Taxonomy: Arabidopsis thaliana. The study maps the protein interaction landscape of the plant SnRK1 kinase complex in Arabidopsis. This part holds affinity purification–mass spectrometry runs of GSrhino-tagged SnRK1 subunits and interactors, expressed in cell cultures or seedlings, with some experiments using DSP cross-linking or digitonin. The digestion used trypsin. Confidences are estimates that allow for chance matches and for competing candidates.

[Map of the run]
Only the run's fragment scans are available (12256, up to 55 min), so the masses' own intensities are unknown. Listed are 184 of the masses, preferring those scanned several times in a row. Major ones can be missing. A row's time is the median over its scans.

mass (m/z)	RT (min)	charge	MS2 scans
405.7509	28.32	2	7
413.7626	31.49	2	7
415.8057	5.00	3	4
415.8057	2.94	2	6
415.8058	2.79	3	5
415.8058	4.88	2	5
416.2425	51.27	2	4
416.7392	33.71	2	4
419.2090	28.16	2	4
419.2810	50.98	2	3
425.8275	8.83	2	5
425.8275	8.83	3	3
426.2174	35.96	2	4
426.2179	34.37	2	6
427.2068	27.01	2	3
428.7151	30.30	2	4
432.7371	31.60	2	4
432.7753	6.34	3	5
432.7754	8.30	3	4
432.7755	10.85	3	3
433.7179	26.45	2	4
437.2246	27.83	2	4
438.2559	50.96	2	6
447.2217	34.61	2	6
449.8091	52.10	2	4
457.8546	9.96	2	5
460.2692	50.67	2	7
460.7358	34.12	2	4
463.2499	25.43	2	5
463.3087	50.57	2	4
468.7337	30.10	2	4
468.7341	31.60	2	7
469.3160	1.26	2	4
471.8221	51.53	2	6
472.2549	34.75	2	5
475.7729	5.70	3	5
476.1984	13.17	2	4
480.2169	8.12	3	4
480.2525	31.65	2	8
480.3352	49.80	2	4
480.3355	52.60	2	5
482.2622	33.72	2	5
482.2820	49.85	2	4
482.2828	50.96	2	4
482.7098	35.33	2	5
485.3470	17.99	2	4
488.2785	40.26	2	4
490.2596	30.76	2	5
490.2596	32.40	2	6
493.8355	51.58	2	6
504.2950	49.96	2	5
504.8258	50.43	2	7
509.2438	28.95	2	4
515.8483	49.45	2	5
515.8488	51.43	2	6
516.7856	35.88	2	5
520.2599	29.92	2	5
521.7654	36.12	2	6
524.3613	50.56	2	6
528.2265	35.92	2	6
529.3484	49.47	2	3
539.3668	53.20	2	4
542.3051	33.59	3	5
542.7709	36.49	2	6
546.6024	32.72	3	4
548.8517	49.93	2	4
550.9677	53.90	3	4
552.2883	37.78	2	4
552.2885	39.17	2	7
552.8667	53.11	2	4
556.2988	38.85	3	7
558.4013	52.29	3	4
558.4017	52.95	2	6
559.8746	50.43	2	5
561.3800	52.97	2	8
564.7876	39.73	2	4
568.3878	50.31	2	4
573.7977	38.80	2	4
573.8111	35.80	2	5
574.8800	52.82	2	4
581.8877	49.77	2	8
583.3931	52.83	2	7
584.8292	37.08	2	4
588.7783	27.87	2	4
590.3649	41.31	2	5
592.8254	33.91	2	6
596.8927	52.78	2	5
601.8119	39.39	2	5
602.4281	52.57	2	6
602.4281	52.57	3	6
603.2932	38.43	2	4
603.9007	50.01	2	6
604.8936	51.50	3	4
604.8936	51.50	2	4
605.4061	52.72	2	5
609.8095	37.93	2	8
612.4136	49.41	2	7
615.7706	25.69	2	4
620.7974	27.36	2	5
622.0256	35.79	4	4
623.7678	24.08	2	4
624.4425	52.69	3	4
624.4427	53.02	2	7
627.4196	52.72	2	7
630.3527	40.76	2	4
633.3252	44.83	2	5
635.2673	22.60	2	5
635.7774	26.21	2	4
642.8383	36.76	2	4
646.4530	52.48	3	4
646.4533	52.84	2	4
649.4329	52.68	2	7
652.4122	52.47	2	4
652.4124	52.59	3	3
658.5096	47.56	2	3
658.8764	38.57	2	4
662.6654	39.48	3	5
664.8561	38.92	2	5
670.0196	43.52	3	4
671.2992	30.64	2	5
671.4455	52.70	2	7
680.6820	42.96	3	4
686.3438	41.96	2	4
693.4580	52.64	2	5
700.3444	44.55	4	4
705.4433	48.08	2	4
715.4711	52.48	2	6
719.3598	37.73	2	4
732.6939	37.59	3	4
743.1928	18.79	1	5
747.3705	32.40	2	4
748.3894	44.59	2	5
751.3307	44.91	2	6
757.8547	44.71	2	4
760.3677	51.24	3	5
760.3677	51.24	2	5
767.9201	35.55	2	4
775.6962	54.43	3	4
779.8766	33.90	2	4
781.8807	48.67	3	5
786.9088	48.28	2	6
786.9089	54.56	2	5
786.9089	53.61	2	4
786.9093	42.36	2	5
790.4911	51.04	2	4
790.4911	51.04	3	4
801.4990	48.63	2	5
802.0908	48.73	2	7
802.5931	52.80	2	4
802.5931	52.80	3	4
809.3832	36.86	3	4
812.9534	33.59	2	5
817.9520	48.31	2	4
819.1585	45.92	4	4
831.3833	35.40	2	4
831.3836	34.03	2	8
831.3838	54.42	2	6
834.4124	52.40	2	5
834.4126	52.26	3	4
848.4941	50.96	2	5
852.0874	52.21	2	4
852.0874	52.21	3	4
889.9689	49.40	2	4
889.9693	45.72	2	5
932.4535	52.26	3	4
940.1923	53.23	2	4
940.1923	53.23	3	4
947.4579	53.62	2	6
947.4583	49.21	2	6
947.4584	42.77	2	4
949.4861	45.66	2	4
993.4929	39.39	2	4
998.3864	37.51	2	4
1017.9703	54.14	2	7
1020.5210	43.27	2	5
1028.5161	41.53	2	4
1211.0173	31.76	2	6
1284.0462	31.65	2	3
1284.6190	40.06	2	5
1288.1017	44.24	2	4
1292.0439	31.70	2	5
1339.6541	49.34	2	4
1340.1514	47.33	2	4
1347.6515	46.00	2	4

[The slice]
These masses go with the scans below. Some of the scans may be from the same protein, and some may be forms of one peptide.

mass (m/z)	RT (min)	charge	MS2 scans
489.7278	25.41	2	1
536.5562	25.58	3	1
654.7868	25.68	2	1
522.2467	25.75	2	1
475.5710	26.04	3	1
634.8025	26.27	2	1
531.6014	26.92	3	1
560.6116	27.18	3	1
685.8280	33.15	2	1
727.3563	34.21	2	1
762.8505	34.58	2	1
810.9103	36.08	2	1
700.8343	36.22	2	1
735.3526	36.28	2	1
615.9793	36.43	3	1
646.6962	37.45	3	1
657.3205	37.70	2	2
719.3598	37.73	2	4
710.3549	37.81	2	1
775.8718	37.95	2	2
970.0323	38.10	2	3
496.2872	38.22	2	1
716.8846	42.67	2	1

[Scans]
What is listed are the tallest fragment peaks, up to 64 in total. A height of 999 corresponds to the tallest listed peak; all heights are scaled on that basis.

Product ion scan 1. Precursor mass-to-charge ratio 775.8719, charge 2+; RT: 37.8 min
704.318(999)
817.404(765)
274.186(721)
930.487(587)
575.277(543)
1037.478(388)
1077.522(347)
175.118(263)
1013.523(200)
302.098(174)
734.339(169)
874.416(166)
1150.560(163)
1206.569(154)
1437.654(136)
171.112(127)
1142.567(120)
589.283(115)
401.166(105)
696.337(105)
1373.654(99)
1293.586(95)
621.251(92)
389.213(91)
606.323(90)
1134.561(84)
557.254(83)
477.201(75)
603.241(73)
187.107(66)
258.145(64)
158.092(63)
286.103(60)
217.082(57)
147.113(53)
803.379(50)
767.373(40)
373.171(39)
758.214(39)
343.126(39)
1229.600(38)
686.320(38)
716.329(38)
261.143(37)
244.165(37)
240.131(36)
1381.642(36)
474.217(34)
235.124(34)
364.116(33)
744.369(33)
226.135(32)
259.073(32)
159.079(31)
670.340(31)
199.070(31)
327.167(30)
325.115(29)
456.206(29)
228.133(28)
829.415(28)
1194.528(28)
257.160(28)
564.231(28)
Likeliest peptide: IGSSEM[Oxidation]LIEGEDVR
Estimated probability: 99%
Matched peaks:
704.318(999) [y6]
817.404(765) [y7]
274.186(721) [y2]
930.487(587) [y8]
575.277(543) [y5]
1037.478(388) [?]
1077.522(347) [y9]
175.118(263) [y1]
1013.523(200) [y9-CH4SO]
302.098(174) [internal GED]
734.339(169) [b7]
874.416(166) [?]
1150.560(163) [?]
1206.569(154) [y10]
1437.654(136) [y13]
171.112(127) [b2]
1142.567(120) [y10-CH4SO]
589.283(115) [?]
401.166(105) [internal GEDV]
696.337(105) [?]
1373.654(99) [y13-CH4SO]
1293.586(95) [y11]
621.251(92) [b6]
389.213(91) [y3]
606.323(90) [?]
1134.561(84) [?]
557.254(83) [b6-CH4SO]
477.201(75) [internal SEM[Oxidation]L]
603.241(73) [b6-H2O]
187.107(66) [?]
258.145(64) [b3]
158.092(63) [y1-NH3]
286.103(60) [?]
217.082(57) [internal SE]
147.113(53) [?]
803.379(50) [?]
767.373(40) [?]
373.171(39) [?]
758.214(39) [?]
343.126(39) [?]
1229.600(38) [y11-CH4SO]
686.320(38) [?]
716.329(38) [b7-H2O]
261.143(37) [?]
244.165(37) [?]
240.131(36) [b3-H2O]
1381.642(36) [?]
474.217(34) [b5]
235.124(34) [?]
364.116(33) [internal SEM[Oxidation]]
744.369(33) [?]
226.135(32) [?]
259.073(32) [?]
159.079(31) [?]
670.340(31) [b7-CH4SO]
199.070(31) [internal SE-H2O]
327.167(30) [b4-H2O]
325.115(29) [?]
456.206(29) [b5-H2O]
228.133(28) [?]
829.415(28) [b8-H2O]
1194.528(28) [?]
257.160(28) [y2-NH3]
564.231(28) [?]

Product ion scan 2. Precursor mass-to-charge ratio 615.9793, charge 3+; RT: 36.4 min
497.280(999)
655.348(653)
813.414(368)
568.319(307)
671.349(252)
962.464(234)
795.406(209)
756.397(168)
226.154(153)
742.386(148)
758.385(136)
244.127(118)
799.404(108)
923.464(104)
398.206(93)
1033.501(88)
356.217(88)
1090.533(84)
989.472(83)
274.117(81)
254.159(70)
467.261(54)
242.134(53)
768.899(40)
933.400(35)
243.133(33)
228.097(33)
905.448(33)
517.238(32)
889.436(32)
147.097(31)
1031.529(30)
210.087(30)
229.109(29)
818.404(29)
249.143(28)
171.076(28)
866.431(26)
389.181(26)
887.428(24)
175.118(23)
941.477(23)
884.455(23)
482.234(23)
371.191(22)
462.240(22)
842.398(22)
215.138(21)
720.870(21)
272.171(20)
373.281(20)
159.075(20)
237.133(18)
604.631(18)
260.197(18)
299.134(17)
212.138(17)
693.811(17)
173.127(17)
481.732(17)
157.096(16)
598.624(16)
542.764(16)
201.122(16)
Likeliest peptide: GSFPKPSGFGAGTSAPRPQ
Estimated probability: 99%
Matched peaks:
497.280(999) [y4]
655.348(653) [y6]
813.414(368) [y8]
568.319(307) [y5]
671.349(252) [?]
962.464(234) [b10]
795.406(209) [y8-H2O]
756.397(168) [y7]
226.154(153) [internal PK]
742.386(148) [?]
758.385(136) [b8]
244.127(118) [y2]
799.404(108) [?]
923.464(104) [y10-H2O]
398.206(93) [y8-H2O^2]
1033.501(88) [b11]
356.217(88) [?]
1090.533(84) [b12]
989.472(83) [?]
274.117(81) [b3-H2O]
254.159(70) [internal PR]
467.261(54) [internal PKPSG]
242.134(53) [?]
768.899(40) [y16-H2O^2]
933.400(35) [?]
243.133(33) [?]
228.097(33) [?]
905.448(33) [b9]
517.238(32) [internal PSGFGA]
889.436(32) [?]
147.097(31) [?]
1031.529(30) [?]
210.087(30) [?]
229.109(29) [?]
818.404(29) [?]
249.143(28) [y4^2]
171.076(28) [?]
866.431(26) [y9-H2O]
389.181(26) [b4]
887.428(24) [b9-H2O]
175.118(23) [?]
941.477(23) [y10]
884.455(23) [y9]
482.234(23) [?]
371.191(22) [?]
462.240(22) [y10-H2O^2]
842.398(22) [?]
215.138(21) [?]
720.870(21) [y15-NH3^2]
272.171(20) [?]
373.281(20) [?]
159.075(20) [internal GT]
237.133(18) [?]
604.631(18) [?]
260.197(18) [?]
299.134(17) [?]
212.138(17) [?]
693.811(17) [?]
173.127(17) [?]
481.732(17) [b10^2]
157.096(16) [?]
598.624(16) [?]
542.764(16) [?]
201.122(16) [?]

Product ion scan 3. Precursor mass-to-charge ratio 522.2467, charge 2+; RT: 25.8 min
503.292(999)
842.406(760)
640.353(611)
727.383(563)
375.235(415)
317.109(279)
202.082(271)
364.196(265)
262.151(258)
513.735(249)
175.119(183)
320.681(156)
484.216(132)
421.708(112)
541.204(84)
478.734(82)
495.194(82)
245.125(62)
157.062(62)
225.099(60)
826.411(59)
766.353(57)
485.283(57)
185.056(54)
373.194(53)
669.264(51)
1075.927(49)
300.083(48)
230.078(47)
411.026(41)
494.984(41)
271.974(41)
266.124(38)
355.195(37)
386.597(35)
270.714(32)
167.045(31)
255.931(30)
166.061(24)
Likeliest peptide: SNDSHQLSR
Estimated probability: 99%
Matched peaks:
503.292(999) [y4]
842.406(760) [y7]
640.353(611) [y5]
727.383(563) [y6]
375.235(415) [y3]
317.109(279) [b3]
202.082(271) [b2]
364.196(265) [y6^2]
262.151(258) [y2]
513.735(249) [prec-NH3^2]
175.119(183) [y1]
320.681(156) [y5^2]
484.216(132) [?]
421.708(112) [y7^2]
541.204(84) [b5]
478.734(82) [y8^2]
495.194(82) [?]
245.125(62) [y2-NH3]
157.062(62) [?]
225.099(60) [internal SH]
826.411(59) [?]
766.353(57) [?]
485.283(57) [y4-H2O]
185.056(54) [b2-NH3]
373.194(53) [?]
669.264(51) [b6]
1075.927(49) [?]
300.083(48) [b3-NH3]
230.078(47) [internal ND]
411.026(41) [?]
494.984(41) [?]
271.974(41) [?]
266.124(38) [internal HQ]
355.195(37) [y6-H2O^2]
386.597(35) [?]
270.714(32) [?]
167.045(31) [?]
255.931(30) [?]
166.061(24) [?]

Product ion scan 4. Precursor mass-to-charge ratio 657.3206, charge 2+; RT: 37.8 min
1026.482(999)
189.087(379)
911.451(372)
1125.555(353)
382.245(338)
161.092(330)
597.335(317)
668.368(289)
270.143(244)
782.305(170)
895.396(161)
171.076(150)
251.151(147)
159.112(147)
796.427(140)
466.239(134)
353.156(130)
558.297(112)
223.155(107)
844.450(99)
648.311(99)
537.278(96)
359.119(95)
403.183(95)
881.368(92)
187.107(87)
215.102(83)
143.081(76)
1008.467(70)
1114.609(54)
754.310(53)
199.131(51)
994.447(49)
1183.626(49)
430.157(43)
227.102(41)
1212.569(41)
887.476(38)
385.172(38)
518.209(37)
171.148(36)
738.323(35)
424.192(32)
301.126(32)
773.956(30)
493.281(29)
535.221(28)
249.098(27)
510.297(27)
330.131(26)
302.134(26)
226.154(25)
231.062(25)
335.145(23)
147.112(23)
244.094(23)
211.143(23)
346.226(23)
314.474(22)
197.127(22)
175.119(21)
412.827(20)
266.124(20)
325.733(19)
Likeliest peptide: TSVDDQASQHLL
Estimated probability: 99%
Matched peaks:
1026.482(999) [y9]
189.087(379) [b2]
911.451(372) [y8]
1125.555(353) [y10]
382.245(338) [y3]
161.092(330) [a2]
597.335(317) [y5]
668.368(289) [y6]
270.143(244) [b3-H2O]
782.305(170) [?]
895.396(161) [?]
171.076(150) [b2-H2O]
251.151(147) [internal HL]
159.112(147) [internal SV-CO]
796.427(140) [y7]
466.239(134) [internal SQHL]
353.156(130) [internal SQH]
558.297(112) [?]
223.155(107) [internal HL-CO]
844.450(99) [?]
648.311(99) [prec-H2O^2]
537.278(96) [?]
359.119(95) [internal DDQ]
403.183(95) [b4]
881.368(92) [?]
187.107(87) [internal SV]
215.102(83) [internal VD]
143.081(76) [?]
1008.467(70) [y9-H2O]
1114.609(54) [?]
754.310(53) [?]
199.131(51) [?]
994.447(49) [?]
1183.626(49) [?]
430.157(43) [internal DDQA]
227.102(41) [?]
1212.569(41) [y11]
887.476(38) [?]
385.172(38) [b4-H2O]
518.209(37) [b5]
171.148(36) [?]
738.323(35) [?]
424.192(32) [internal ASQH]
301.126(32) [?]
773.956(30) [?]
493.281(29) [y4-NH3]
535.221(28) [b10^2]
249.098(27) [?]
510.297(27) [y4]
330.131(26) [internal VDD]
302.134(26) [internal SVD]
226.154(25) [?]
231.062(25) [internal DD]
335.145(23) [internal SQH-H2O]
147.112(23) [?]
244.094(23) [internal DQ]
211.143(23) [?]
346.226(23) [?]
314.474(22) [?]
197.127(22) [?]
175.119(21) [?]
412.827(20) [?]
266.124(20) [internal QH]
325.733(19) [?]

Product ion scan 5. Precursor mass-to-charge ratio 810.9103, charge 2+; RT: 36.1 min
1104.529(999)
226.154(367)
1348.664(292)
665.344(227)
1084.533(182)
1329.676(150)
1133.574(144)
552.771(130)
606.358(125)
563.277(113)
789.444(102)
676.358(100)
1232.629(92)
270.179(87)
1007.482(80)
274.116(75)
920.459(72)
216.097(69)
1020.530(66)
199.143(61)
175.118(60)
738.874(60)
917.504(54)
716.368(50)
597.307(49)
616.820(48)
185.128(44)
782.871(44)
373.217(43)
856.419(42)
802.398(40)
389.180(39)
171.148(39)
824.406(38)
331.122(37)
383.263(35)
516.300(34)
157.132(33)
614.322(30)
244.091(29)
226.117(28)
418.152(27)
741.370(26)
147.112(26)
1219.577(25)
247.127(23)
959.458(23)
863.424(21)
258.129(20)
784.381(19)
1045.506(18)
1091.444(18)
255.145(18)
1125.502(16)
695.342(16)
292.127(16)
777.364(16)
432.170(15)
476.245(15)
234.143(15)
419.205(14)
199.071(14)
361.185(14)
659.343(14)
Compared with scan 2, this peptide measures about 225.11 Da lighter. The peaks in common include scan 2's b4. Shifted by that mass: scan 2's y9 to 659.343 (y7 here), y10 to 716.368 (y8 here).
Likeliest peptide: GSFPKPSGFGAGTSAPR
Estimated probability: 99%
Matched peaks:
1104.529(999) [y12]
226.154(367) [internal PK]
1348.664(292) [?]
665.344(227) [y14^2]
1084.533(182) [?]
1329.676(150) [y14]
1133.574(144) [?]
552.771(130) [y12^2]
606.358(125) [?]
563.277(113) [?]
789.444(102) [?]
676.358(100) [?]
1232.629(92) [y13]
270.179(87) [?]
1007.482(80) [y11]
274.116(75) [b3-H2O]
920.459(72) [y10]
216.097(69) [?]
1020.530(66) [?]
199.143(61) [?]
175.118(60) [y1]
738.874(60) [y15^2]
917.504(54) [?]
716.368(50) [y8]
597.307(49) [b6-NH3]
616.820(48) [y13^2]
185.128(44) [?]
782.871(44) [?]
373.217(43) [?]
856.419(42) [?]
802.398(40) [prec-NH3^2]
389.180(39) [b4]
171.148(39) [?]
824.406(38) [?]
331.122(37) [?]
383.263(35) [?]
516.300(34) [?]
157.132(33) [?]
614.322(30) [b6]
244.091(29) [?]
226.117(28) [?]
418.152(27) [?]
741.370(26) [?]
147.112(26) [?]
1219.577(25) [?]
247.127(23) [?]
959.458(23) [?]
863.424(21) [y9]
258.129(20) [?]
784.381(19) [?]
1045.506(18) [?]
1091.444(18) [?]
255.145(18) [y2-NH3]
1125.502(16) [?]
695.342(16) [?]
292.127(16) [b3]
777.364(16) [?]
432.170(15) [?]
476.245(15) [?]
234.143(15) [?]
419.205(14) [?]
199.071(14) [?]
361.185(14) [a4]
659.343(14) [y7]

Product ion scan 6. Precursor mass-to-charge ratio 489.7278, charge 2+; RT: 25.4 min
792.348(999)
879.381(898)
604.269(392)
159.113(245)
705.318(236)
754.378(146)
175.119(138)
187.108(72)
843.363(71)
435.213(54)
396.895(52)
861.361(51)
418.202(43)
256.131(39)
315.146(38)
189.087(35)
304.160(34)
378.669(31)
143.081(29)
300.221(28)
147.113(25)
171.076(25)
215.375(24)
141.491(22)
Likeliest peptide: VSSTDANER
Estimated probability: 99%
Matched peaks:
792.348(999) [y7]
879.381(898) [y8]
604.269(392) [y5]
159.113(245) [a2]
705.318(236) [y6]
754.378(146) [?]
175.119(138) [y1]
187.108(72) [b2]
843.363(71) [?]
435.213(54) [?]
396.895(52) [?]
861.361(51) [y8-H2O]
418.202(43) [y3]
256.131(39) [b3-H2O]
315.146(38) [?]
189.087(35) [internal ST]
304.160(34) [y2]
378.669(31) [?]
143.081(29) [?]
300.221(28) [?]
147.113(25) [?]
171.076(25) [internal ST-H2O]
215.375(24) [?]
141.491(22) [?]

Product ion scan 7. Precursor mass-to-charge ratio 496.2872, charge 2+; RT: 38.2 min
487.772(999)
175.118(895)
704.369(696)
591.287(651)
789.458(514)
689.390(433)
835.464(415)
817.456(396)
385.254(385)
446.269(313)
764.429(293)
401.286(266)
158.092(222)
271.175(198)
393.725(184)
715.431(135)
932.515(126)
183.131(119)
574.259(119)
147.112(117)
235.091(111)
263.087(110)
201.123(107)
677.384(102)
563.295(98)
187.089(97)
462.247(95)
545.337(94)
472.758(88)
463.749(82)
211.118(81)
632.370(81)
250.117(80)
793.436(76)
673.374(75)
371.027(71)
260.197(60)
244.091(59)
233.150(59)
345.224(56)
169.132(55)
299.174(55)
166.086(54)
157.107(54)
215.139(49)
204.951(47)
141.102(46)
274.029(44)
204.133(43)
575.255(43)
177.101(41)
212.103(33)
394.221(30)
Likeliest peptide: RASFELLR
Estimated probability: 99%
Matched peaks:
487.772(999) [prec-NH3^2]
175.118(895) [y1]
704.369(696) [b6]
591.287(651) [b5]
789.458(514) [a7]
689.390(433) [?]
835.464(415) [y7]
817.456(396) [b7]
385.254(385) [?]
446.269(313) [?]
764.429(293) [y6]
401.286(266) [y3]
158.092(222) [y1-NH3]
271.175(198) [y2-NH3]
393.725(184) [?]
715.431(135) [?]
932.515(126) [?]
183.131(119) [?]
574.259(119) [b5-NH3]
147.112(117) [?]
235.091(111) [?]
263.087(110) [?]
201.123(107) [?]
677.384(102) [?]
563.295(98) [a5]
187.089(97) [?]
462.247(95) [b4]
545.337(94) [?]
472.758(88) [?]
463.749(82) [?]
211.118(81) [b2-NH3]
632.370(81) [?]
250.117(80) [?]
793.436(76) [?]
673.374(75) [?]
371.027(71) [?]
260.197(60) [?]
244.091(59) [?]
233.150(59) [?]
345.224(56) [?]
169.132(55) [?]
299.174(55) [?]
166.086(54) [?]
157.107(54) [y1-H2O]
215.139(49) [?]
204.951(47) [?]
141.102(46) [?]
274.029(44) [?]
204.133(43) [?]
575.255(43) [?]
177.101(41) [?]
212.103(33) [?]
394.221(30) [?]

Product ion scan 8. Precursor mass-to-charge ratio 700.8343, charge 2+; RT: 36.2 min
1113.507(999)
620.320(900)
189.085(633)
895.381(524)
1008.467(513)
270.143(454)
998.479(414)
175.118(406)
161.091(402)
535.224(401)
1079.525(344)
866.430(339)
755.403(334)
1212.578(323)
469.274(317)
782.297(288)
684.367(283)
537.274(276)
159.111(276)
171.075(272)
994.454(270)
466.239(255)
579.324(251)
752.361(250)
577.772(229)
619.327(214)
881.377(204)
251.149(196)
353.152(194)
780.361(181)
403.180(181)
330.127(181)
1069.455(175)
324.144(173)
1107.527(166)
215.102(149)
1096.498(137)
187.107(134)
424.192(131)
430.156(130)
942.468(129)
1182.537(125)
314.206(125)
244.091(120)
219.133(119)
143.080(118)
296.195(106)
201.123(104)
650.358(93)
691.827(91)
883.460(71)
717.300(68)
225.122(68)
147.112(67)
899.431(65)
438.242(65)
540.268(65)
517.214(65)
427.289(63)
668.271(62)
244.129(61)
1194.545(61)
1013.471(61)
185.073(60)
Against scan 4, this peptide measures about 87.03 Da heavier. The peaks in common include that scan's b2, b4 and b10^2. Shifted by that mass: scan 4's y3 to 469.274 (y4 here), y5 to 684.367 (y6 here), y6 to 755.403 (y7 here), y7 to 883.460 (y8 here), y8 to 998.479 (y9 here).
Likeliest peptide: TSVDDQASQHLLS
Estimated probability: 99%
Matched peaks:
1113.507(999) [y10]
620.320(900) [?]
189.085(633) [b2]
895.381(524) [?]
1008.467(513) [?]
270.143(454) [b3-H2O]
998.479(414) [y9]
175.118(406) [?]
161.091(402) [a2]
535.224(401) [b10^2]
1079.525(344) [?]
866.430(339) [y8-NH3]
755.403(334) [y7]
1212.578(323) [y11]
469.274(317) [y4]
782.297(288) [?]
684.367(283) [y6]
537.274(276) [?]
159.111(276) [internal SV-CO]
171.075(272) [b2-H2O]
994.454(270) [?]
466.239(255) [internal SQHL]
579.324(251) [y5-H2O]
752.361(250) [?]
577.772(229) [?]
619.327(214) [?]
881.377(204) [?]
251.149(196) [internal HL]
353.152(194) [internal SQH]
780.361(181) [?]
403.180(181) [b4]
330.127(181) [internal VDD]
1069.455(175) [b10]
324.144(173) [?]
1107.527(166) [?]
215.102(149) [internal VD]
1096.498(137) [y10-NH3]
187.107(134) [internal SV]
424.192(131) [internal ASQH]
430.156(130) [internal DDQA]
942.468(129) [?]
1182.537(125) [b11]
314.206(125) [y3-H2O]
244.091(120) [internal DQ]
219.133(119) [y2]
143.080(118) [?]
296.195(106) [?]
201.123(104) [y2-H2O]
650.358(93) [?]
691.827(91) [prec-H2O^2]
883.460(71) [y8]
717.300(68) [b7]
225.122(68) [?]
147.112(67) [?]
899.431(65) [?]
438.242(65) [?]
540.268(65) [?]
517.214(65) [?]
427.289(63) [?]
668.271(62) [?]
244.129(61) [?]
1194.545(61) [y11-H2O]
1013.471(61) [?]
185.073(60) [?]

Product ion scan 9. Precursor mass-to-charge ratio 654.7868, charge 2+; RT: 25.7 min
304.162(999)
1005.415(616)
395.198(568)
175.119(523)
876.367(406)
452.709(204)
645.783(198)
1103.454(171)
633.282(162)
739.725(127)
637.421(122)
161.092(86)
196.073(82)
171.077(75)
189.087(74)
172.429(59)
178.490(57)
Likeliest peptide: STSEDRAEEER
Estimated probability: 99%
Matched peaks:
304.162(999) [y2]
1005.415(616) [b9]
395.198(568) [y6^2]
175.119(523) [y1]
876.367(406) [b8]
452.709(204) [y7^2]
645.783(198) [prec-H2O^2]
1103.454(171) [y9-NH3]
633.282(162) [y5]
739.725(127) [?]
637.421(122) [?]
161.092(86) [a2]
196.073(82) [?]
171.077(75) [b2-H2O]
189.087(74) [b2]
172.429(59) [?]
178.490(57) [?]

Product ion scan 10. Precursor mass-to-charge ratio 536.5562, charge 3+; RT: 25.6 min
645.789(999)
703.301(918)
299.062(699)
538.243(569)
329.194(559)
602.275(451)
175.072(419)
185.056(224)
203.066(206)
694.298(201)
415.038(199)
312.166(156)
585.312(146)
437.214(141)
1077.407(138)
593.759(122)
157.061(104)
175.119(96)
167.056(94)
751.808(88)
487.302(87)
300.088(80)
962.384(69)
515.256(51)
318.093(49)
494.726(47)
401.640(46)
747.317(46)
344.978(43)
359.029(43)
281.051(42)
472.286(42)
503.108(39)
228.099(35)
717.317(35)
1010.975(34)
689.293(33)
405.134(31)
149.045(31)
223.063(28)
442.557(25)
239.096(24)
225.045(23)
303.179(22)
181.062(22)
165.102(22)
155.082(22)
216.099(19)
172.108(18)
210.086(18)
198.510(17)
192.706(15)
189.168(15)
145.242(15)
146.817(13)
Likeliest peptide: DSDSQSDRDSGEPGR
Estimated probability: 99%
Matched peaks:
645.789(999) [y12^2]
703.301(918) [y13^2]
299.062(699) [?]
538.243(569) [y10^2]
329.194(559) [y3]
602.275(451) [y11^2]
175.072(419) [a2]
185.056(224) [b2-H2O]
203.066(206) [b2]
694.298(201) [y13-H2O^2]
415.038(199) [?]
312.166(156) [y3-NH3]
585.312(146) [?]
437.214(141) [y8^2]
1077.407(138) [?]
593.759(122) [y11-NH3^2]
157.061(104) [?]
175.119(96) [y1]
167.056(94) [?]
751.808(88) [?]
487.302(87) [?]
300.088(80) [?]
962.384(69) [?]
515.256(51) [y5]
318.093(49) [b3]
494.726(47) [y9^2]
401.640(46) [?]
747.317(46) [?]
344.978(43) [?]
359.029(43) [?]
281.051(42) [?]
472.286(42) [?]
503.108(39) [?]
228.099(35) [?]
717.317(35) [y7]
1010.975(34) [?]
689.293(33) [?]
405.134(31) [?]
149.045(31) [?]
223.063(28) [?]
442.557(25) [?]
239.096(24) [?]
225.045(23) [?]
303.179(22) [?]
181.062(22) [?]
165.102(22) [y3^2]
155.082(22) [internal PG]
216.099(19) [internal SQ]
172.108(18) [?]
210.086(18) [?]
198.510(17) [?]
192.706(15) [?]
189.168(15) [?]
145.242(15) [?]
146.817(13) [?]

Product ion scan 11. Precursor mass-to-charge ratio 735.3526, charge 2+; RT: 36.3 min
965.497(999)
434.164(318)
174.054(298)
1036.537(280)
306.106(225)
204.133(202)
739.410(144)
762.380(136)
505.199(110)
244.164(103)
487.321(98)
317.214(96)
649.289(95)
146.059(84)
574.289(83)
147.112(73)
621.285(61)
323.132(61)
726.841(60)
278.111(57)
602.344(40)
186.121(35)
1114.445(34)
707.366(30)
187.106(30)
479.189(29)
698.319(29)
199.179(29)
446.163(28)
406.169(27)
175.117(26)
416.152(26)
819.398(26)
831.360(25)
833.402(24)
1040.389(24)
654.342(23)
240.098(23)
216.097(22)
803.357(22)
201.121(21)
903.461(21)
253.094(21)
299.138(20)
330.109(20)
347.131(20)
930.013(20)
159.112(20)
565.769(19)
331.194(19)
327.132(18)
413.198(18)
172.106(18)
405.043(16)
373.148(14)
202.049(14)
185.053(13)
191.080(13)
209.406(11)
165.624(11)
Likeliest peptide: SW[Dioxidation]QAPEHDGLLGK
Estimated probability: 90%
Matched peaks:
965.497(999) [y9]
434.164(318) [b3]
174.054(298) [?]
1036.537(280) [y10]
306.106(225) [b2]
204.133(202) [y2]
739.410(144) [y7]
762.380(136) [?]
505.199(110) [b4]
244.164(103) [?]
487.321(98) [y5]
317.214(96) [y3]
649.289(95) [internal PEHDGL]
146.059(84) [?]
574.289(83) [y11-NH3^2]
147.112(73) [y1]
621.285(61) [?]
323.132(61) [?]
726.841(60) [prec-NH3^2]
278.111(57) [a2]
602.344(40) [y6]
186.121(35) [y2-H2O]
1114.445(34) [?]
707.366(30) [?]
187.106(30) [y2-NH3]
479.189(29) [?]
698.319(29) [?]
199.179(29) [?]
446.163(28) [?]
406.169(27) [a3]
175.117(26) [?]
416.152(26) [b3-H2O]
819.398(26) [?]
831.360(25) [?]
833.402(24) [?]
1040.389(24) [b9]
654.342(23) [?]
240.098(23) [?]
216.097(22) [?]
803.357(22) [?]
201.121(21) [?]
903.461(21) [?]
253.094(21) [?]
299.138(20) [?]
330.109(20) [?]
347.131(20) [internal W[Dioxidation]Q]
930.013(20) [?]
159.112(20) [?]
565.769(19) [?]
331.194(19) [?]
327.132(18) [?]
413.198(18) [?]
172.106(18) [?]
405.043(16) [?]
373.148(14) [?]
202.049(14) [?]
185.053(13) [?]
191.080(13) [?]
209.406(11) [?]
165.624(11) [?]

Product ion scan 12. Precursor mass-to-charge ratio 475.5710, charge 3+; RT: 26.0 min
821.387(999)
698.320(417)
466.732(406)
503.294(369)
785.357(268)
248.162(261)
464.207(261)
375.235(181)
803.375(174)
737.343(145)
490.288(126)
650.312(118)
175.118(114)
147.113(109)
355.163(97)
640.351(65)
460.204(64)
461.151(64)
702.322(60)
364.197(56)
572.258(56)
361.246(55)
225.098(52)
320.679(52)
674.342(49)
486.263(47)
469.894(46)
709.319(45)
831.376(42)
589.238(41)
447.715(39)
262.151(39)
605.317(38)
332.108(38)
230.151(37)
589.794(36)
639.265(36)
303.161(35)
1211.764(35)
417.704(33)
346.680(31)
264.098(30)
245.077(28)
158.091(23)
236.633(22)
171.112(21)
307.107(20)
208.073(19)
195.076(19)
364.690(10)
Compared with scan 3, this peptide measures about 381.21 Da heavier. Recurring here: scan 3's y1, y2, y3, y4, y5, y5^2 and y6^2. Shifted by that mass: scan 3's b3 to 698.320 (b6 here).
Likeliest peptide: RPQSNDSHQLSR
Estimated probability: 99%
Matched peaks:
821.387(999) [?]
698.320(417) [b6]
466.732(406) [?]
503.294(369) [y4]
785.357(268) [b7]
248.162(261) [?]
464.207(261) [?]
375.235(181) [y3]
803.375(174) [?]
737.343(145) [?]
490.288(126) [?]
650.312(118) [?]
175.118(114) [y1]
147.113(109) [?]
355.163(97) [?]
640.351(65) [y5]
460.204(64) [?]
461.151(64) [?]
702.322(60) [?]
364.197(56) [y6^2]
572.258(56) [?]
361.246(55) [?]
225.098(52) [?]
320.679(52) [y5^2]
674.342(49) [?]
486.263(47) [y4-NH3]
469.894(46) [prec-NH3^3]
709.319(45) [?]
831.376(42) [?]
589.238(41) [?]
447.715(39) [?]
262.151(39) [y2]
605.317(38) [?]
332.108(38) [?]
230.151(37) [?]
589.794(36) [?]
639.265(36) [?]
303.161(35) [?]
1211.764(35) [?]
417.704(33) [?]
346.680(31) [?]
264.098(30) [?]
245.077(28) [?]
158.091(23) [y1-NH3]
236.633(22) [?]
171.112(21) [?]
307.107(20) [?]
208.073(19) [?]
195.076(19) [?]
364.690(10) [?]

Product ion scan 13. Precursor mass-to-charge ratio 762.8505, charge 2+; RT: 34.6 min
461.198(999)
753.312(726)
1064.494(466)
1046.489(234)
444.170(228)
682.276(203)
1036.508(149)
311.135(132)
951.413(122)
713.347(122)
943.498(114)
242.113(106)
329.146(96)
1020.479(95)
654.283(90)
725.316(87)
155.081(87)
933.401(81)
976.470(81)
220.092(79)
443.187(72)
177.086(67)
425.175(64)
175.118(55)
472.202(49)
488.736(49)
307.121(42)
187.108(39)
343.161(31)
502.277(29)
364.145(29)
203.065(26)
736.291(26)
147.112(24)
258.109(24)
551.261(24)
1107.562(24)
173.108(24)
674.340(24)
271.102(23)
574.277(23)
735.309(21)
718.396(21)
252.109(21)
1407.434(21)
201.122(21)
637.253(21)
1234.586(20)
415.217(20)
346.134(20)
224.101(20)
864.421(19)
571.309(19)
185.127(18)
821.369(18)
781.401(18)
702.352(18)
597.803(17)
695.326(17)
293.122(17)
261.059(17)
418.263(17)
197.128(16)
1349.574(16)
Likeliest peptide: SDEVNHAPTIPGSSN
Estimated probability: 99%
Matched peaks:
461.198(999) [y5]
753.312(726) [b7]
1064.494(466) [b10]
1046.489(234) [b10-H2O]
444.170(228) [y5-NH3]
682.276(203) [b6]
1036.508(149) [a10]
311.135(132) [?]
951.413(122) [b9]
713.347(122) [?]
943.498(114) [?]
242.113(106) [internal PGS]
329.146(96) [internal PGSS]
1020.479(95) [?]
654.283(90) [a6]
725.316(87) [a7]
155.081(87) [internal PG]
933.401(81) [b9-H2O]
976.470(81) [?]
220.092(79) [y2]
443.187(72) [y5-H2O]
177.086(67) [?]
425.175(64) [?]
175.118(55) [?]
472.202(49) [?]
488.736(49) [?]
307.121(42) [y3]
187.108(39) [?]
343.161(31) [internal EVN]
502.277(29) [?]
364.145(29) [y4]
203.065(26) [b2]
736.291(26) [b7-NH3]
147.112(24) [?]
258.109(24) [?]
551.261(24) [?]
1107.562(24) [?]
173.108(24) [?]
674.340(24) [?]
271.102(23) [?]
574.277(23) [y6]
735.309(21) [b7-H2O]
718.396(21) [?]
252.109(21) [internal NH]
1407.434(21) [?]
201.122(21) [?]
637.253(21) [?]
1234.586(20) [?]
415.217(20) [?]
346.134(20) [y4-H2O]
224.101(20) [internal PGS-H2O]
864.421(19) [?]
571.309(19) [?]
185.127(18) [?]
821.369(18) [?]
781.401(18) [?]
702.352(18) [?]
597.803(17) [?]
695.326(17) [?]
293.122(17) [?]
261.059(17) [?]
418.263(17) [?]
197.128(16) [?]
1349.574(16) [?]

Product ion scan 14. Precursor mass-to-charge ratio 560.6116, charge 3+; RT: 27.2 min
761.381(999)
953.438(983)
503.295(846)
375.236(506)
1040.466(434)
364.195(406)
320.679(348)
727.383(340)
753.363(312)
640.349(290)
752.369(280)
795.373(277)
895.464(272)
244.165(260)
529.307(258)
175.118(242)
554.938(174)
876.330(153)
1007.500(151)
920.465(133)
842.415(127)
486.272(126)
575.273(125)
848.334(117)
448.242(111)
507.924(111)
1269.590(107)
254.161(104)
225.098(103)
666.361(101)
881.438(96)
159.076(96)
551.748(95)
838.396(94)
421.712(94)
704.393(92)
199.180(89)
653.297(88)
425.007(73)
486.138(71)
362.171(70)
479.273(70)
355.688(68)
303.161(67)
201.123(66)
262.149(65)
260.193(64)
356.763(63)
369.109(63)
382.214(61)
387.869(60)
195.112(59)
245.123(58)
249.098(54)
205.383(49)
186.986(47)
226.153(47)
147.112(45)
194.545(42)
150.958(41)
Against scan 12, this peptide measures about 255.12 Da heavier. Shared peaks include that scan's y1, y2, y3, y4, y5, y5^2 and y6^2. Shifted by that mass: that scan's b6 to 953.438 (b9 here), b7 to 1040.466 (b10 here).
Likeliest peptide: SAPRPQSNDSHQLSR
Estimated probability: 99%
Matched peaks:
761.381(999) [y13^2]
953.438(983) [b9]
503.295(846) [y4]
375.236(506) [y3]
1040.466(434) [b10]
364.195(406) [y6^2]
320.679(348) [y5^2]
727.383(340) [y6]
753.363(312) [b14^2]
640.349(290) [y5]
752.369(280) [y13-H2O^2]
795.373(277) [?]
895.464(272) [?]
244.165(260) [?]
529.307(258) [?]
175.118(242) [y1]
554.938(174) [prec-NH3^3]
876.330(153) [?]
1007.500(151) [?]
920.465(133) [?]
842.415(127) [y7]
486.272(126) [y4-NH3]
575.273(125) [?]
848.334(117) [?]
448.242(111) [?]
507.924(111) [y13^3]
1269.590(107) [?]
254.161(104) [internal PR]
225.098(103) [internal SH]
666.361(101) [?]
881.438(96) [?]
159.076(96) [b2]
551.748(95) [?]
838.396(94) [?]
421.712(94) [y7^2]
704.393(92) [?]
199.180(89) [?]
653.297(88) [b12^2]
425.007(73) [?]
486.138(71) [?]
362.171(70) [?]
479.273(70) [internal PRPQ]
355.688(68) [y6-NH3^2]
303.161(67) [?]
201.123(66) [internal LS]
262.149(65) [y2]
260.193(64) [?]
356.763(63) [?]
369.109(63) [?]
382.214(61) [?]
387.869(60) [?]
195.112(59) [?]
245.123(58) [y2-NH3]
249.098(54) [?]
205.383(49) [?]
186.986(47) [?]
226.153(47) [?]
147.112(45) [?]
194.545(42) [?]
150.958(41) [?]

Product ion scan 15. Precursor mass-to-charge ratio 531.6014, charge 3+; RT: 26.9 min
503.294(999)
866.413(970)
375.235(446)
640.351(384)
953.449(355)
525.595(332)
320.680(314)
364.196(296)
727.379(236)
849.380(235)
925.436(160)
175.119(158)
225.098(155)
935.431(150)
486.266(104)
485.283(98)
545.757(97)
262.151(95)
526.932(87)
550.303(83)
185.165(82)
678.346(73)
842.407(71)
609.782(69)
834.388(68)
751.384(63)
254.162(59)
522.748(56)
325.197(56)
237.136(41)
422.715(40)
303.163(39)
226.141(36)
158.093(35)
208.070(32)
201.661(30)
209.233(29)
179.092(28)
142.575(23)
Relative to scan 14, this peptide measures about 87.03 Da lighter. Shared peaks include that scan's y2, y3, y4, y5, y5^2, y6, y6^2 and y7. Moved by the same mass, divided by the ion's charge: that scan's b9 to 866.413 (b8 here), b10 to 953.449 (b9 here), b12^2 to 609.782 (b11^2 here).
Likeliest peptide: APRPQSNDSHQLSR
Estimated probability: 99%
Matched peaks:
503.294(999) [y4]
866.413(970) [b8]
375.235(446) [y3]
640.351(384) [y5]
953.449(355) [b9]
525.595(332) [prec-H2O^3]
320.680(314) [y5^2]
364.196(296) [y6^2]
727.379(236) [y6]
849.380(235) [b8-NH3]
925.436(160) [?]
175.119(158) [y1]
225.098(155) [internal SH]
935.431(150) [b9-H2O]
486.266(104) [y4-NH3]
485.283(98) [y4-H2O]
545.757(97) [b10^2]
262.151(95) [y2]
526.932(87) [?]
550.303(83) [b5]
185.165(82) [?]
678.346(73) [?]
842.407(71) [y7]
609.782(69) [b11^2]
834.388(68) [?]
751.384(63) [b7]
254.162(59) [internal PR]
522.748(56) [?]
325.197(56) [b3]
237.136(41) [?]
422.715(40) [?]
303.163(39) [?]
226.141(36) [?]
158.093(35) [y1-NH3]
208.070(32) [?]
201.661(30) [?]
209.233(29) [?]
179.092(28) [?]
142.575(23) [?]

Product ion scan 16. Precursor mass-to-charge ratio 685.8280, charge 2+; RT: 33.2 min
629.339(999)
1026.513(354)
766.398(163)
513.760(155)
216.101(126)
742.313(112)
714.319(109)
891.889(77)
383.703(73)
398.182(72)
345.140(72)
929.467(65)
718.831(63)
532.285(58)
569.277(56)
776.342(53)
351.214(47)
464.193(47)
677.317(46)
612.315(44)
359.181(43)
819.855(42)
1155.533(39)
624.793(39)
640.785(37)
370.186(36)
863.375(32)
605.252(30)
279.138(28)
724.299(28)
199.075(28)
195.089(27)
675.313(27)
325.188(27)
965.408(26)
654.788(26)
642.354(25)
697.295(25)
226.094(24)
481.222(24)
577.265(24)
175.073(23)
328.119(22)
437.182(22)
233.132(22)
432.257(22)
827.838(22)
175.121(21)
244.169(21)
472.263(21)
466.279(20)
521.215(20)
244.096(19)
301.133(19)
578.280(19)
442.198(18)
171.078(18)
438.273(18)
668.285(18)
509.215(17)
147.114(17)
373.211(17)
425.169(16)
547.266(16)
Likeliest peptide: TNEPYHPPRPY
Estimated probability: 99%
Matched peaks:
629.339(999) [y5]
1026.513(354) [y8]
766.398(163) [y6]
513.760(155) [y8^2]
216.101(126) [?]
742.313(112) [b6]
714.319(109) [a6]
891.889(77) [?]
383.703(73) [y6^2]
398.182(72) [internal PYH]
345.140(72) [b3]
929.467(65) [y7]
718.831(63) [?]
532.285(58) [y4]
569.277(56) [y9-H2O^2]
776.342(53) [?]
351.214(47) [internal PPR]
464.193(47) [?]
677.317(46) [prec-NH3^2]
612.315(44) [y5-NH3]
359.181(43) [?]
819.855(42) [?]
1155.533(39) [?]
624.793(39) [?]
640.785(37) [?]
370.186(36) [?]
863.375(32) [?]
605.252(30) [b5]
279.138(28) [y2]
724.299(28) [b6-H2O]
199.075(28) [?]
195.089(27) [?]
675.313(27) [?]
325.188(27) [?]
965.408(26) [?]
654.788(26) [?]
642.354(25) [?]
697.295(25) [?]
226.094(24) [?]
481.222(24) [?]
577.265(24) [?]
175.073(23) [?]
328.119(22) [?]
437.182(22) [?]
233.132(22) [?]
432.257(22) [?]
827.838(22) [?]
175.121(21) [?]
244.169(21) [?]
472.263(21) [?]
466.279(20) [?]
521.215(20) [?]
244.096(19) [?]
301.133(19) [?]
578.280(19) [y9^2]
442.198(18) [b4]
171.078(18) [?]
438.273(18) [?]
668.285(18) [?]
509.215(17) [?]
147.114(17) [?]
373.211(17) [?]
425.169(16) [b4-NH3]
547.266(16) [?]

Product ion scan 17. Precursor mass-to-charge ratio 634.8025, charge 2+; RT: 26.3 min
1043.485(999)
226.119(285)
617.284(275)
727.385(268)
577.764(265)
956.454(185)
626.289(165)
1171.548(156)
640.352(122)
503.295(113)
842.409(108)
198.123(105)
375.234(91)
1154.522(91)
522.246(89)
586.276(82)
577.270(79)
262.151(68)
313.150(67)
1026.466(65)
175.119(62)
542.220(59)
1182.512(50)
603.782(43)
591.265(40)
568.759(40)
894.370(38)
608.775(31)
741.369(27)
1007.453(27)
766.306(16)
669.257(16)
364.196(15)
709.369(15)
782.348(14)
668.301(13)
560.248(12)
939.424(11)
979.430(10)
Compared with scan 12, this peptide measures about 156.10 Da lighter. Recurring here: that scan's y1, y2, y3, y4, y5 and y6^2. Shifted by that mass: scan 12's b6 to 542.220 (b5 here).
Likeliest peptide: PQSNDSHQLSR
Estimated probability: 99%
Matched peaks:
1043.485(999) [y9]
226.119(285) [b2]
617.284(275) [?]
727.385(268) [y6]
577.764(265) [y10-NH3^2]
956.454(185) [y8]
626.289(165) [prec-NH3^2]
1171.548(156) [y10]
640.352(122) [y5]
503.295(113) [y4]
842.409(108) [y7]
198.123(105) [a2]
375.234(91) [y3]
1154.522(91) [y10-NH3]
522.246(89) [y9^2]
586.276(82) [y10^2]
577.270(79) [y10-H2O^2]
262.151(68) [y2]
313.150(67) [b3]
1026.466(65) [y9-NH3]
175.119(62) [y1]
542.220(59) [b5]
1182.512(50) [?]
603.782(43) [?]
591.265(40) [?]
568.759(40) [?]
894.370(38) [b8]
608.775(31) [?]
741.369(27) [?]
1007.453(27) [b9]
766.306(16) [b7]
669.257(16) [?]
364.196(15) [y6^2]
709.369(15) [y6-H2O]
782.348(14) [?]
668.301(13) [?]
560.248(12) [?]
939.424(11) [y8-NH3]
979.430(10) [?]

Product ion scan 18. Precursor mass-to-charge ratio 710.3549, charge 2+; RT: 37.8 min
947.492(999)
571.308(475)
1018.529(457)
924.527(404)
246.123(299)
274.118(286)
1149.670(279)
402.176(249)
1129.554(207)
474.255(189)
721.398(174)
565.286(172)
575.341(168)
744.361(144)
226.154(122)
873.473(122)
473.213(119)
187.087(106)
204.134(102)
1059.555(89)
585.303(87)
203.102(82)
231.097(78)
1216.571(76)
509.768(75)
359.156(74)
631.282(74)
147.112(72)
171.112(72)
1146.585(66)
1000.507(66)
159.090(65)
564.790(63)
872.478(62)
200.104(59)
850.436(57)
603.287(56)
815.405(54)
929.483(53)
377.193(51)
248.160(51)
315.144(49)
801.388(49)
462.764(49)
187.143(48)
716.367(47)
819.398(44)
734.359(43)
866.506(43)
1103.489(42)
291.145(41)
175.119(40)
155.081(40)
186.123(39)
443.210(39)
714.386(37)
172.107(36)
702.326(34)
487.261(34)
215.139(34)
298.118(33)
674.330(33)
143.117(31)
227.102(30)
Likeliest peptide: SWQAPEHD[Dehydrated]GLLGK
Estimated probability: 85%
Matched peaks:
947.492(999) [y9]
571.308(475) [?]
1018.529(457) [y10]
924.527(404) [?]
246.123(299) [a2]
274.118(286) [b2]
1149.670(279) [?]
402.176(249) [b3]
1129.554(207) [y11-NH3]
474.255(189) [y9^2]
721.398(174) [y7]
565.286(172) [y11-NH3^2]
575.341(168) [?]
744.361(144) [?]
226.154(122) [?]
873.473(122) [?]
473.213(119) [b4]
187.087(106) [?]
204.134(102) [y2]
1059.555(89) [?]
585.303(87) [?]
203.102(82) [?]
231.097(78) [?]
1216.571(76) [b11]
509.768(75) [y10^2]
359.156(74) [?]
631.282(74) [internal PEHD[Dehydrated]GL]
147.112(72) [y1]
171.112(72) [internal GL]
1146.585(66) [y11]
1000.507(66) [?]
159.090(65) [Imm-W]
564.790(63) [y11-H2O^2]
872.478(62) [?]
200.104(59) [internal QA]
850.436(57) [y8]
603.287(56) [?]
815.405(54) [?]
929.483(53) [y9-H2O]
377.193(51) [?]
248.160(51) [?]
315.144(49) [internal WQ]
801.388(49) [?]
462.764(49) [?]
187.143(48) [?]
716.367(47) [?]
819.398(44) [?]
734.359(43) [?]
866.506(43) [?]
1103.489(42) [b10]
291.145(41) [?]
175.119(40) [?]
155.081(40) [?]
186.123(39) [y2-H2O]
443.210(39) [?]
714.386(37) [?]
172.107(36) [internal QA-CO]
702.326(34) [?]
487.261(34) [?]
215.139(34) [?]
298.118(33) [?]
674.330(33) [?]
143.117(31) [internal GL-CO]
227.102(30) [internal PE]

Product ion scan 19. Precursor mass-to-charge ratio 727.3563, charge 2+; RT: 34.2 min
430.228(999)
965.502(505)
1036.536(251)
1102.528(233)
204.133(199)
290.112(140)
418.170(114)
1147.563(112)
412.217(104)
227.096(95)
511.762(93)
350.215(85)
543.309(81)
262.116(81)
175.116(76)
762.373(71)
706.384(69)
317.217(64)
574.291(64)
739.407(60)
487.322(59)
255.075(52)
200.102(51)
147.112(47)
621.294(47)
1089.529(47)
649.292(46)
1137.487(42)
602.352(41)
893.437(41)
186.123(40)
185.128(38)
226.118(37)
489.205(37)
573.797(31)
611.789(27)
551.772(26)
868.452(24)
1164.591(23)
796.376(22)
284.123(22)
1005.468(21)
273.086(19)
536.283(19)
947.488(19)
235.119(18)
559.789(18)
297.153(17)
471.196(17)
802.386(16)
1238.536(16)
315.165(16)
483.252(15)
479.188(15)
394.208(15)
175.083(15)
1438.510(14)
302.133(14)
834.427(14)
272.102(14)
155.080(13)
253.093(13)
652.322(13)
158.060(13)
Against scan 11, this peptide measures about 15.99 Da lighter. Recurring here: scan 11's y1, y2, y3, y5, y6, y7, y9 and y10. Moved by the same mass: that scan's b2 to 290.112, b3 to 418.170, b4 to 489.205.
Likeliest peptide: SW[Oxidation]QAPEHDGLLGK
Estimated probability: 75%
Matched peaks:
430.228(999) [?]
965.502(505) [y9]
1036.536(251) [y10]
1102.528(233) [?]
204.133(199) [y2]
290.112(140) [b2]
418.170(114) [b3]
1147.563(112) [y11-NH3]
412.217(104) [?]
227.096(95) [?]
511.762(93) [?]
350.215(85) [?]
543.309(81) [?]
262.116(81) [a2]
175.116(76) [?]
762.373(71) [?]
706.384(69) [?]
317.217(64) [y3]
574.291(64) [y11-NH3^2]
739.407(60) [y7]
487.322(59) [y5]
255.075(52) [?]
200.102(51) [internal QA]
147.112(47) [y1]
621.294(47) [?]
1089.529(47) [?]
649.292(46) [internal PEHDGL]
1137.487(42) [b10]
602.352(41) [y6]
893.437(41) [?]
186.123(40) [y2-H2O]
185.128(38) [?]
226.118(37) [?]
489.205(37) [b4]
573.797(31) [y11-H2O^2]
611.789(27) [?]
551.772(26) [?]
868.452(24) [y8]
1164.591(23) [y11]
796.376(22) [?]
284.123(22) [?]
1005.468(21) [?]
273.086(19) [?]
536.283(19) [?]
947.488(19) [y9-H2O]
235.119(18) [?]
559.789(18) [?]
297.153(17) [internal QAP]
471.196(17) [b4-H2O]
802.386(16) [?]
1238.536(16) [?]
315.165(16) [?]
483.252(15) [y9^2]
479.188(15) [internal PEHD]
394.208(15) [?]
175.083(15) [?]
1438.510(14) [?]
302.133(14) [?]
834.427(14) [?]
272.102(14) [b2-H2O]
155.080(13) [?]
253.093(13) [internal HD]
652.322(13) [?]
158.060(13) [?]

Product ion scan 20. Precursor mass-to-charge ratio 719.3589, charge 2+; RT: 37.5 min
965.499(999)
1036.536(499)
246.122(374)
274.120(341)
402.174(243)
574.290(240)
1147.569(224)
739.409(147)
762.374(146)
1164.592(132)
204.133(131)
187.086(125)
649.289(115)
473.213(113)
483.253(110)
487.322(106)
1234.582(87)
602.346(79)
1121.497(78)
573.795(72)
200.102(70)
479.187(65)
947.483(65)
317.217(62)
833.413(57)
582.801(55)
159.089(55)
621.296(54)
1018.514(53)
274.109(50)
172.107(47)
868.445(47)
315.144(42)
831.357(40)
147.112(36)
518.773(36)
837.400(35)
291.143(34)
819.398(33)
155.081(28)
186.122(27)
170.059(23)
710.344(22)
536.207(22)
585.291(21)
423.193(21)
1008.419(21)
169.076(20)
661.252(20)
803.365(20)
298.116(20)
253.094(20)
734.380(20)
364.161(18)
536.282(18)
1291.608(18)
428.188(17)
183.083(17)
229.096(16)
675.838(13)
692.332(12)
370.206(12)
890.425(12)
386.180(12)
Compared with scan 18, this peptide measures about 18.01 Da heavier. Shared peaks include that scan's b2, b3, b4, y1 and y2. Moved by the same mass: scan 18's b10 to 1121.497, b11 to 1234.582, y7 to 739.409, y8 to 868.445, y9 to 965.499.
Likeliest peptide: SWQAPEHDGLLGK
Estimated probability: 99%
Matched peaks:
965.499(999) [y9]
1036.536(499) [y10]
246.122(374) [a2]
274.120(341) [b2]
402.174(243) [b3]
574.290(240) [y11-NH3^2]
1147.569(224) [y11-NH3]
739.409(147) [y7]
762.374(146) [?]
1164.592(132) [y11]
204.133(131) [y2]
187.086(125) [?]
649.289(115) [internal PEHDGL]
473.213(113) [b4]
483.253(110) [y9^2]
487.322(106) [y5]
1234.582(87) [b11]
602.346(79) [y6]
1121.497(78) [b10]
573.795(72) [y11-H2O^2]
200.102(70) [internal QA]
479.187(65) [internal PEHD]
947.483(65) [y9-H2O]
317.217(62) [y3]
833.413(57) [?]
582.801(55) [y11^2]
159.089(55) [Imm-W]
621.296(54) [?]
1018.514(53) [?]
274.109(50) [?]
172.107(47) [internal QA-CO]
868.445(47) [y8]
315.144(42) [internal WQ]
831.357(40) [?]
147.112(36) [y1]
518.773(36) [y10^2]
837.400(35) [?]
291.143(34) [?]
819.398(33) [?]
155.081(28) [?]
186.122(27) [y2-H2O]
170.059(23) [?]
710.344(22) [prec-H2O^2]
536.207(22) [internal PEHDG]
585.291(21) [?]
423.193(21) [internal HDGL]
1008.419(21) [b9]
169.076(20) [?]
661.252(20) [?]
803.365(20) [?]
298.116(20) [?]
253.094(20) [internal HD]
734.380(20) [?]
364.161(18) [internal PEH]
536.282(18) [?]
1291.608(18) [b12]
428.188(17) [?]
183.083(17) [?]
229.096(16) [?]
675.838(13) [y12^2]
692.332(12) [?]
370.206(12) [y7^2]
890.425(12) [?]
386.180(12) [internal WQA]

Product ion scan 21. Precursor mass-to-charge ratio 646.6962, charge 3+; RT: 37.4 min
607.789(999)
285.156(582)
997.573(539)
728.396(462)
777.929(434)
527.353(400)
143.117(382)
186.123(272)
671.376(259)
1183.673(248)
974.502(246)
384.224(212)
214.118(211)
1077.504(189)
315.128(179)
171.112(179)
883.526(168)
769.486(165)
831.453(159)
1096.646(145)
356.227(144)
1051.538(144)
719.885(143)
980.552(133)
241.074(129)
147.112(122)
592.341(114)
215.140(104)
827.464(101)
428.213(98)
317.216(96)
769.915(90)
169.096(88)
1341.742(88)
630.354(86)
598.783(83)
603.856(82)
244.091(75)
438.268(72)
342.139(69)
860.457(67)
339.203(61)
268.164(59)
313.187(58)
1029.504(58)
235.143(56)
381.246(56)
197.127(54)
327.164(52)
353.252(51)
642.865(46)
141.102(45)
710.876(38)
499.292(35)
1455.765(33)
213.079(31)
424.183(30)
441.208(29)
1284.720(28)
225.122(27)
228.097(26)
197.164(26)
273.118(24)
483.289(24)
Likeliest peptide: GINVVNGTSVNNGGKPLGIK
Estimated probability: 99%
Matched peaks:
607.789(999) [?]
285.156(582) [b3]
997.573(539) [y10]
728.396(462) [y15^2]
777.929(434) [y16^2]
527.353(400) [y5]
143.117(382) [a2]
186.123(272) [internal GK]
671.376(259) [y14^2]
1183.673(248) [y12]
974.502(246) [?]
384.224(212) [b4]
214.118(211) [internal NV]
1077.504(189) [?]
315.128(179) [?]
171.112(179) [b2]
883.526(168) [y9]
769.486(165) [y8]
831.453(159) [?]
1096.646(145) [y11]
356.227(144) [a4]
1051.538(144) [?]
719.885(143) [y15-NH3^2]
980.552(133) [y10-NH3]
241.074(129) [?]
147.112(122) [y1]
592.341(114) [y12^2]
215.140(104) [?]
827.464(101) [y17^2]
428.213(98) [?]
317.216(96) [y3]
769.915(90) [?]
169.096(88) [?]
1341.742(88) [y14]
630.354(86) [?]
598.783(83) [?]
603.856(82) [?]
244.091(75) [?]
438.268(72) [?]
342.139(69) [?]
860.457(67) [?]
339.203(61) [?]
268.164(59) [internal PLG]
313.187(58) [internal NVV]
1029.504(58) [?]
235.143(56) [?]
381.246(56) [internal PLGI]
197.127(54) [?]
327.164(52) [?]
353.252(51) [?]
642.865(46) [y13^2]
141.102(45) [?]
710.876(38) [?]
499.292(35) [y10^2]
1455.765(33) [?]
213.079(31) [?]
424.183(30) [?]
441.208(29) [?]
1284.720(28) [y13]
225.122(27) [?]
228.097(26) [?]
197.164(26) [?]
273.118(24) [internal NGT]
483.289(24) [b5]

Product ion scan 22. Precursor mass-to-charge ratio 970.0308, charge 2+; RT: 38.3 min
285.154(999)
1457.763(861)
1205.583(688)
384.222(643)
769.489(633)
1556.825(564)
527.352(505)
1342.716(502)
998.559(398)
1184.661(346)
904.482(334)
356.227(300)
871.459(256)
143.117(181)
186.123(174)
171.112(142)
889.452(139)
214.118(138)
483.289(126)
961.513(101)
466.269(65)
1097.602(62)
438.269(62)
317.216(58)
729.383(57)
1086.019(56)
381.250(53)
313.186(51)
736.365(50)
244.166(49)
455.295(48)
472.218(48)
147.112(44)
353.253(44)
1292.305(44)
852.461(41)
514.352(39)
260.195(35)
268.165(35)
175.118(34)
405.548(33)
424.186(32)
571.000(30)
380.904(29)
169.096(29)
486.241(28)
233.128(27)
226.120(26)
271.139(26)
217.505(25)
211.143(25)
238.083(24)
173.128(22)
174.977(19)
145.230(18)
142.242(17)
Compared with scan 21, this peptide measures about 0.98 Da heavier. Recurring here: scan 21's b2, b3, b4, b5, y1, y3, y5 and y8. Shifted by that mass: scan 21's y10 to 998.559, y12 to 1184.661, y14 to 1342.716.
Likeliest peptide: GINVVNGTSVNN[Deamidated]GGKPLGIK
Estimated probability: 98%
Matched peaks:
285.154(999) [b3]
1457.763(861) [?]
1205.583(688) [?]
384.222(643) [b4]
769.489(633) [y8]
1556.825(564) [?]
527.352(505) [y5]
1342.716(502) [y14]
998.559(398) [y10]
1184.661(346) [y12]
904.482(334) [?]
356.227(300) [a4]
871.459(256) [?]
143.117(181) [a2]
186.123(174) [internal GK]
171.112(142) [b2]
889.452(139) [?]
214.118(138) [internal NV]
483.289(126) [b5]
961.513(101) [prec-NH3^2]
466.269(65) [b5-NH3]
1097.602(62) [?]
438.269(62) [?]
317.216(58) [y3]
729.383(57) [?]
1086.019(56) [?]
381.250(53) [internal PLGI]
313.186(51) [internal NVV]
736.365(50) [?]
244.166(49) [?]
455.295(48) [a5]
472.218(48) [?]
147.112(44) [y1]
353.253(44) [?]
1292.305(44) [?]
852.461(41) [?]
514.352(39) [?]
260.195(35) [y2]
268.165(35) [internal PLG]
175.118(34) [?]
405.548(33) [?]
424.186(32) [?]
571.000(30) [?]
380.904(29) [?]
169.096(29) [?]
486.241(28) [?]
233.128(27) [?]
226.120(26) [?]
271.139(26) [internal VNG]
217.505(25) [?]
211.143(25) [internal PL]
238.083(24) [?]
173.128(22) [?]
174.977(19) [?]
145.230(18) [?]
142.242(17) [?]

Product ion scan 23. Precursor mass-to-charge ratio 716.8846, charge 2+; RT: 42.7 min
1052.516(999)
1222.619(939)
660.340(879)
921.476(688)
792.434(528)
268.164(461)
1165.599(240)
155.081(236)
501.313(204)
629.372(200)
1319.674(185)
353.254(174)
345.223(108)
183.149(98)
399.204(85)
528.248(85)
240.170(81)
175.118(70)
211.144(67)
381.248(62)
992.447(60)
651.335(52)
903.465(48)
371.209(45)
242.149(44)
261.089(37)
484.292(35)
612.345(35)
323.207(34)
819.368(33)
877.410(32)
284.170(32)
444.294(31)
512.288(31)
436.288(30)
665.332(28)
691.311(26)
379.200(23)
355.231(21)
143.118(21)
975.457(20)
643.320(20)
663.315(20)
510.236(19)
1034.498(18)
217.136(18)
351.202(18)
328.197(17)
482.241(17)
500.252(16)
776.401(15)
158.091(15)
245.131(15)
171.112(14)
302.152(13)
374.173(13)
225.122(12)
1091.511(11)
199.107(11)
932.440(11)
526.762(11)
Likeliest peptide: LPGLMEYQGVGLR
Estimated probability: 99%
Matched peaks:
1052.516(999) [y9]
1222.619(939) [y11]
660.340(879) [y12^2]
921.476(688) [y8]
792.434(528) [y7]
268.164(461) [b3]
1165.599(240) [y10]
155.081(236) [internal PG]
501.313(204) [y5]
629.372(200) [y6]
1319.674(185) [y12]
353.254(174) [a4]
345.223(108) [y3]
183.149(98) [a2]
399.204(85) [internal PGLM]
528.248(85) [internal PGLME]
240.170(81) [a3]
175.118(70) [y1]
211.144(67) [b2]
381.248(62) [b4]
992.447(60) [?]
651.335(52) [y12-H2O^2]
903.465(48) [y8-H2O]
371.209(45) [?]
242.149(44) [?]
261.089(37) [internal ME]
484.292(35) [a5]
612.345(35) [y6-NH3]
323.207(34) [?]
819.368(33) [?]
877.410(32) [?]
284.170(32) [?]
444.294(31) [y4]
512.288(31) [b5]
436.288(30) [?]
665.332(28) [?]
691.311(26) [internal PGLMEY]
379.200(23) [?]
355.231(21) [?]
143.118(21) [internal GL-CO]
975.457(20) [?]
643.320(20) [?]
663.315(20) [?]
510.236(19) [?]
1034.498(18) [y9-H2O]
217.136(18) [internal LM-CO]
351.202(18) [?]
328.197(17) [y3-NH3]
482.241(17) [?]
500.252(16) [?]
776.401(15) [?]
158.091(15) [y1-NH3]
245.131(15) [internal LM]
171.112(14) [internal GL]
302.152(13) [internal GLM]
374.173(13) [internal LME]
225.122(12) [?]
1091.511(11) [?]
199.107(11) [?]
932.440(11) [?]
526.762(11) [y9^2]

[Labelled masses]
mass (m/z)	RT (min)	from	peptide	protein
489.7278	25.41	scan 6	VSSTDANER	CBE1
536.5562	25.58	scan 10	DSDSQSDRDSGEPGR	CBE1
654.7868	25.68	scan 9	STSEDRAEEER	CBE1
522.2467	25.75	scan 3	SNDSHQLSR	CBE1
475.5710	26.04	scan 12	RPQSNDSHQLSR	CBE1
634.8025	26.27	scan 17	PQSNDSHQLSR	CBE1
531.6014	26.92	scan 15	APRPQSNDSHQLSR	CBE1
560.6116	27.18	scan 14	SAPRPQSNDSHQLSR	CBE1
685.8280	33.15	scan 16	TNEPYHPPRPY	CBE1
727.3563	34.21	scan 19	SW[Oxidation]QAPEHDGLLGK (uncertain)	CBE1, if the peptide is right
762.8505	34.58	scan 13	SDEVNHAPTIPGSSN	CBE1
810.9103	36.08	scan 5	GSFPKPSGFGAGTSAPR	CBE1
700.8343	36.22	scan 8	TSVDDQASQHLLS	CBE1
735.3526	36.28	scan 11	SW[Dioxidation]QAPEHDGLLGK	CBE1
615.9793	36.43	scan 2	GSFPKPSGFGAGTSAPRPQ	CBE1
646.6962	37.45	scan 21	GINVVNGTSVNNGGKPLGIK	CBE1
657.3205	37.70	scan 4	TSVDDQASQHLL	CBE1
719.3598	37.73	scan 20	SWQAPEHDGLLGK	CBE1
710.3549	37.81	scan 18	SWQAPEHD[Dehydrated]GLLGK	CBE1
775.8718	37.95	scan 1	IGSSEM[Oxidation]LIEGEDVR	CBE1
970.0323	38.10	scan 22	GINVVNGTSVNN[Deamidated]GGKPLGIK	CBE1
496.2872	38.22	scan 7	RASFELLR	CBE1
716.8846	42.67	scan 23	LPGLMEYQGVGLR	KIN10

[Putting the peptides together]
- Scans 1, 2, 3, 4, 5, 6, 7, 8, 9, 10, 11, 12, 13, 14, 15, 16, 17, 18, 20, 21 and 22: 18 peptides of Chorismate synthase (CBE1, Q56YR0). These scans cover residues 118-132, 141-192, 216-226, 229-236, 277-291, 338-380 and 602-614 of its 991 residues. Scan 19 may belong here too.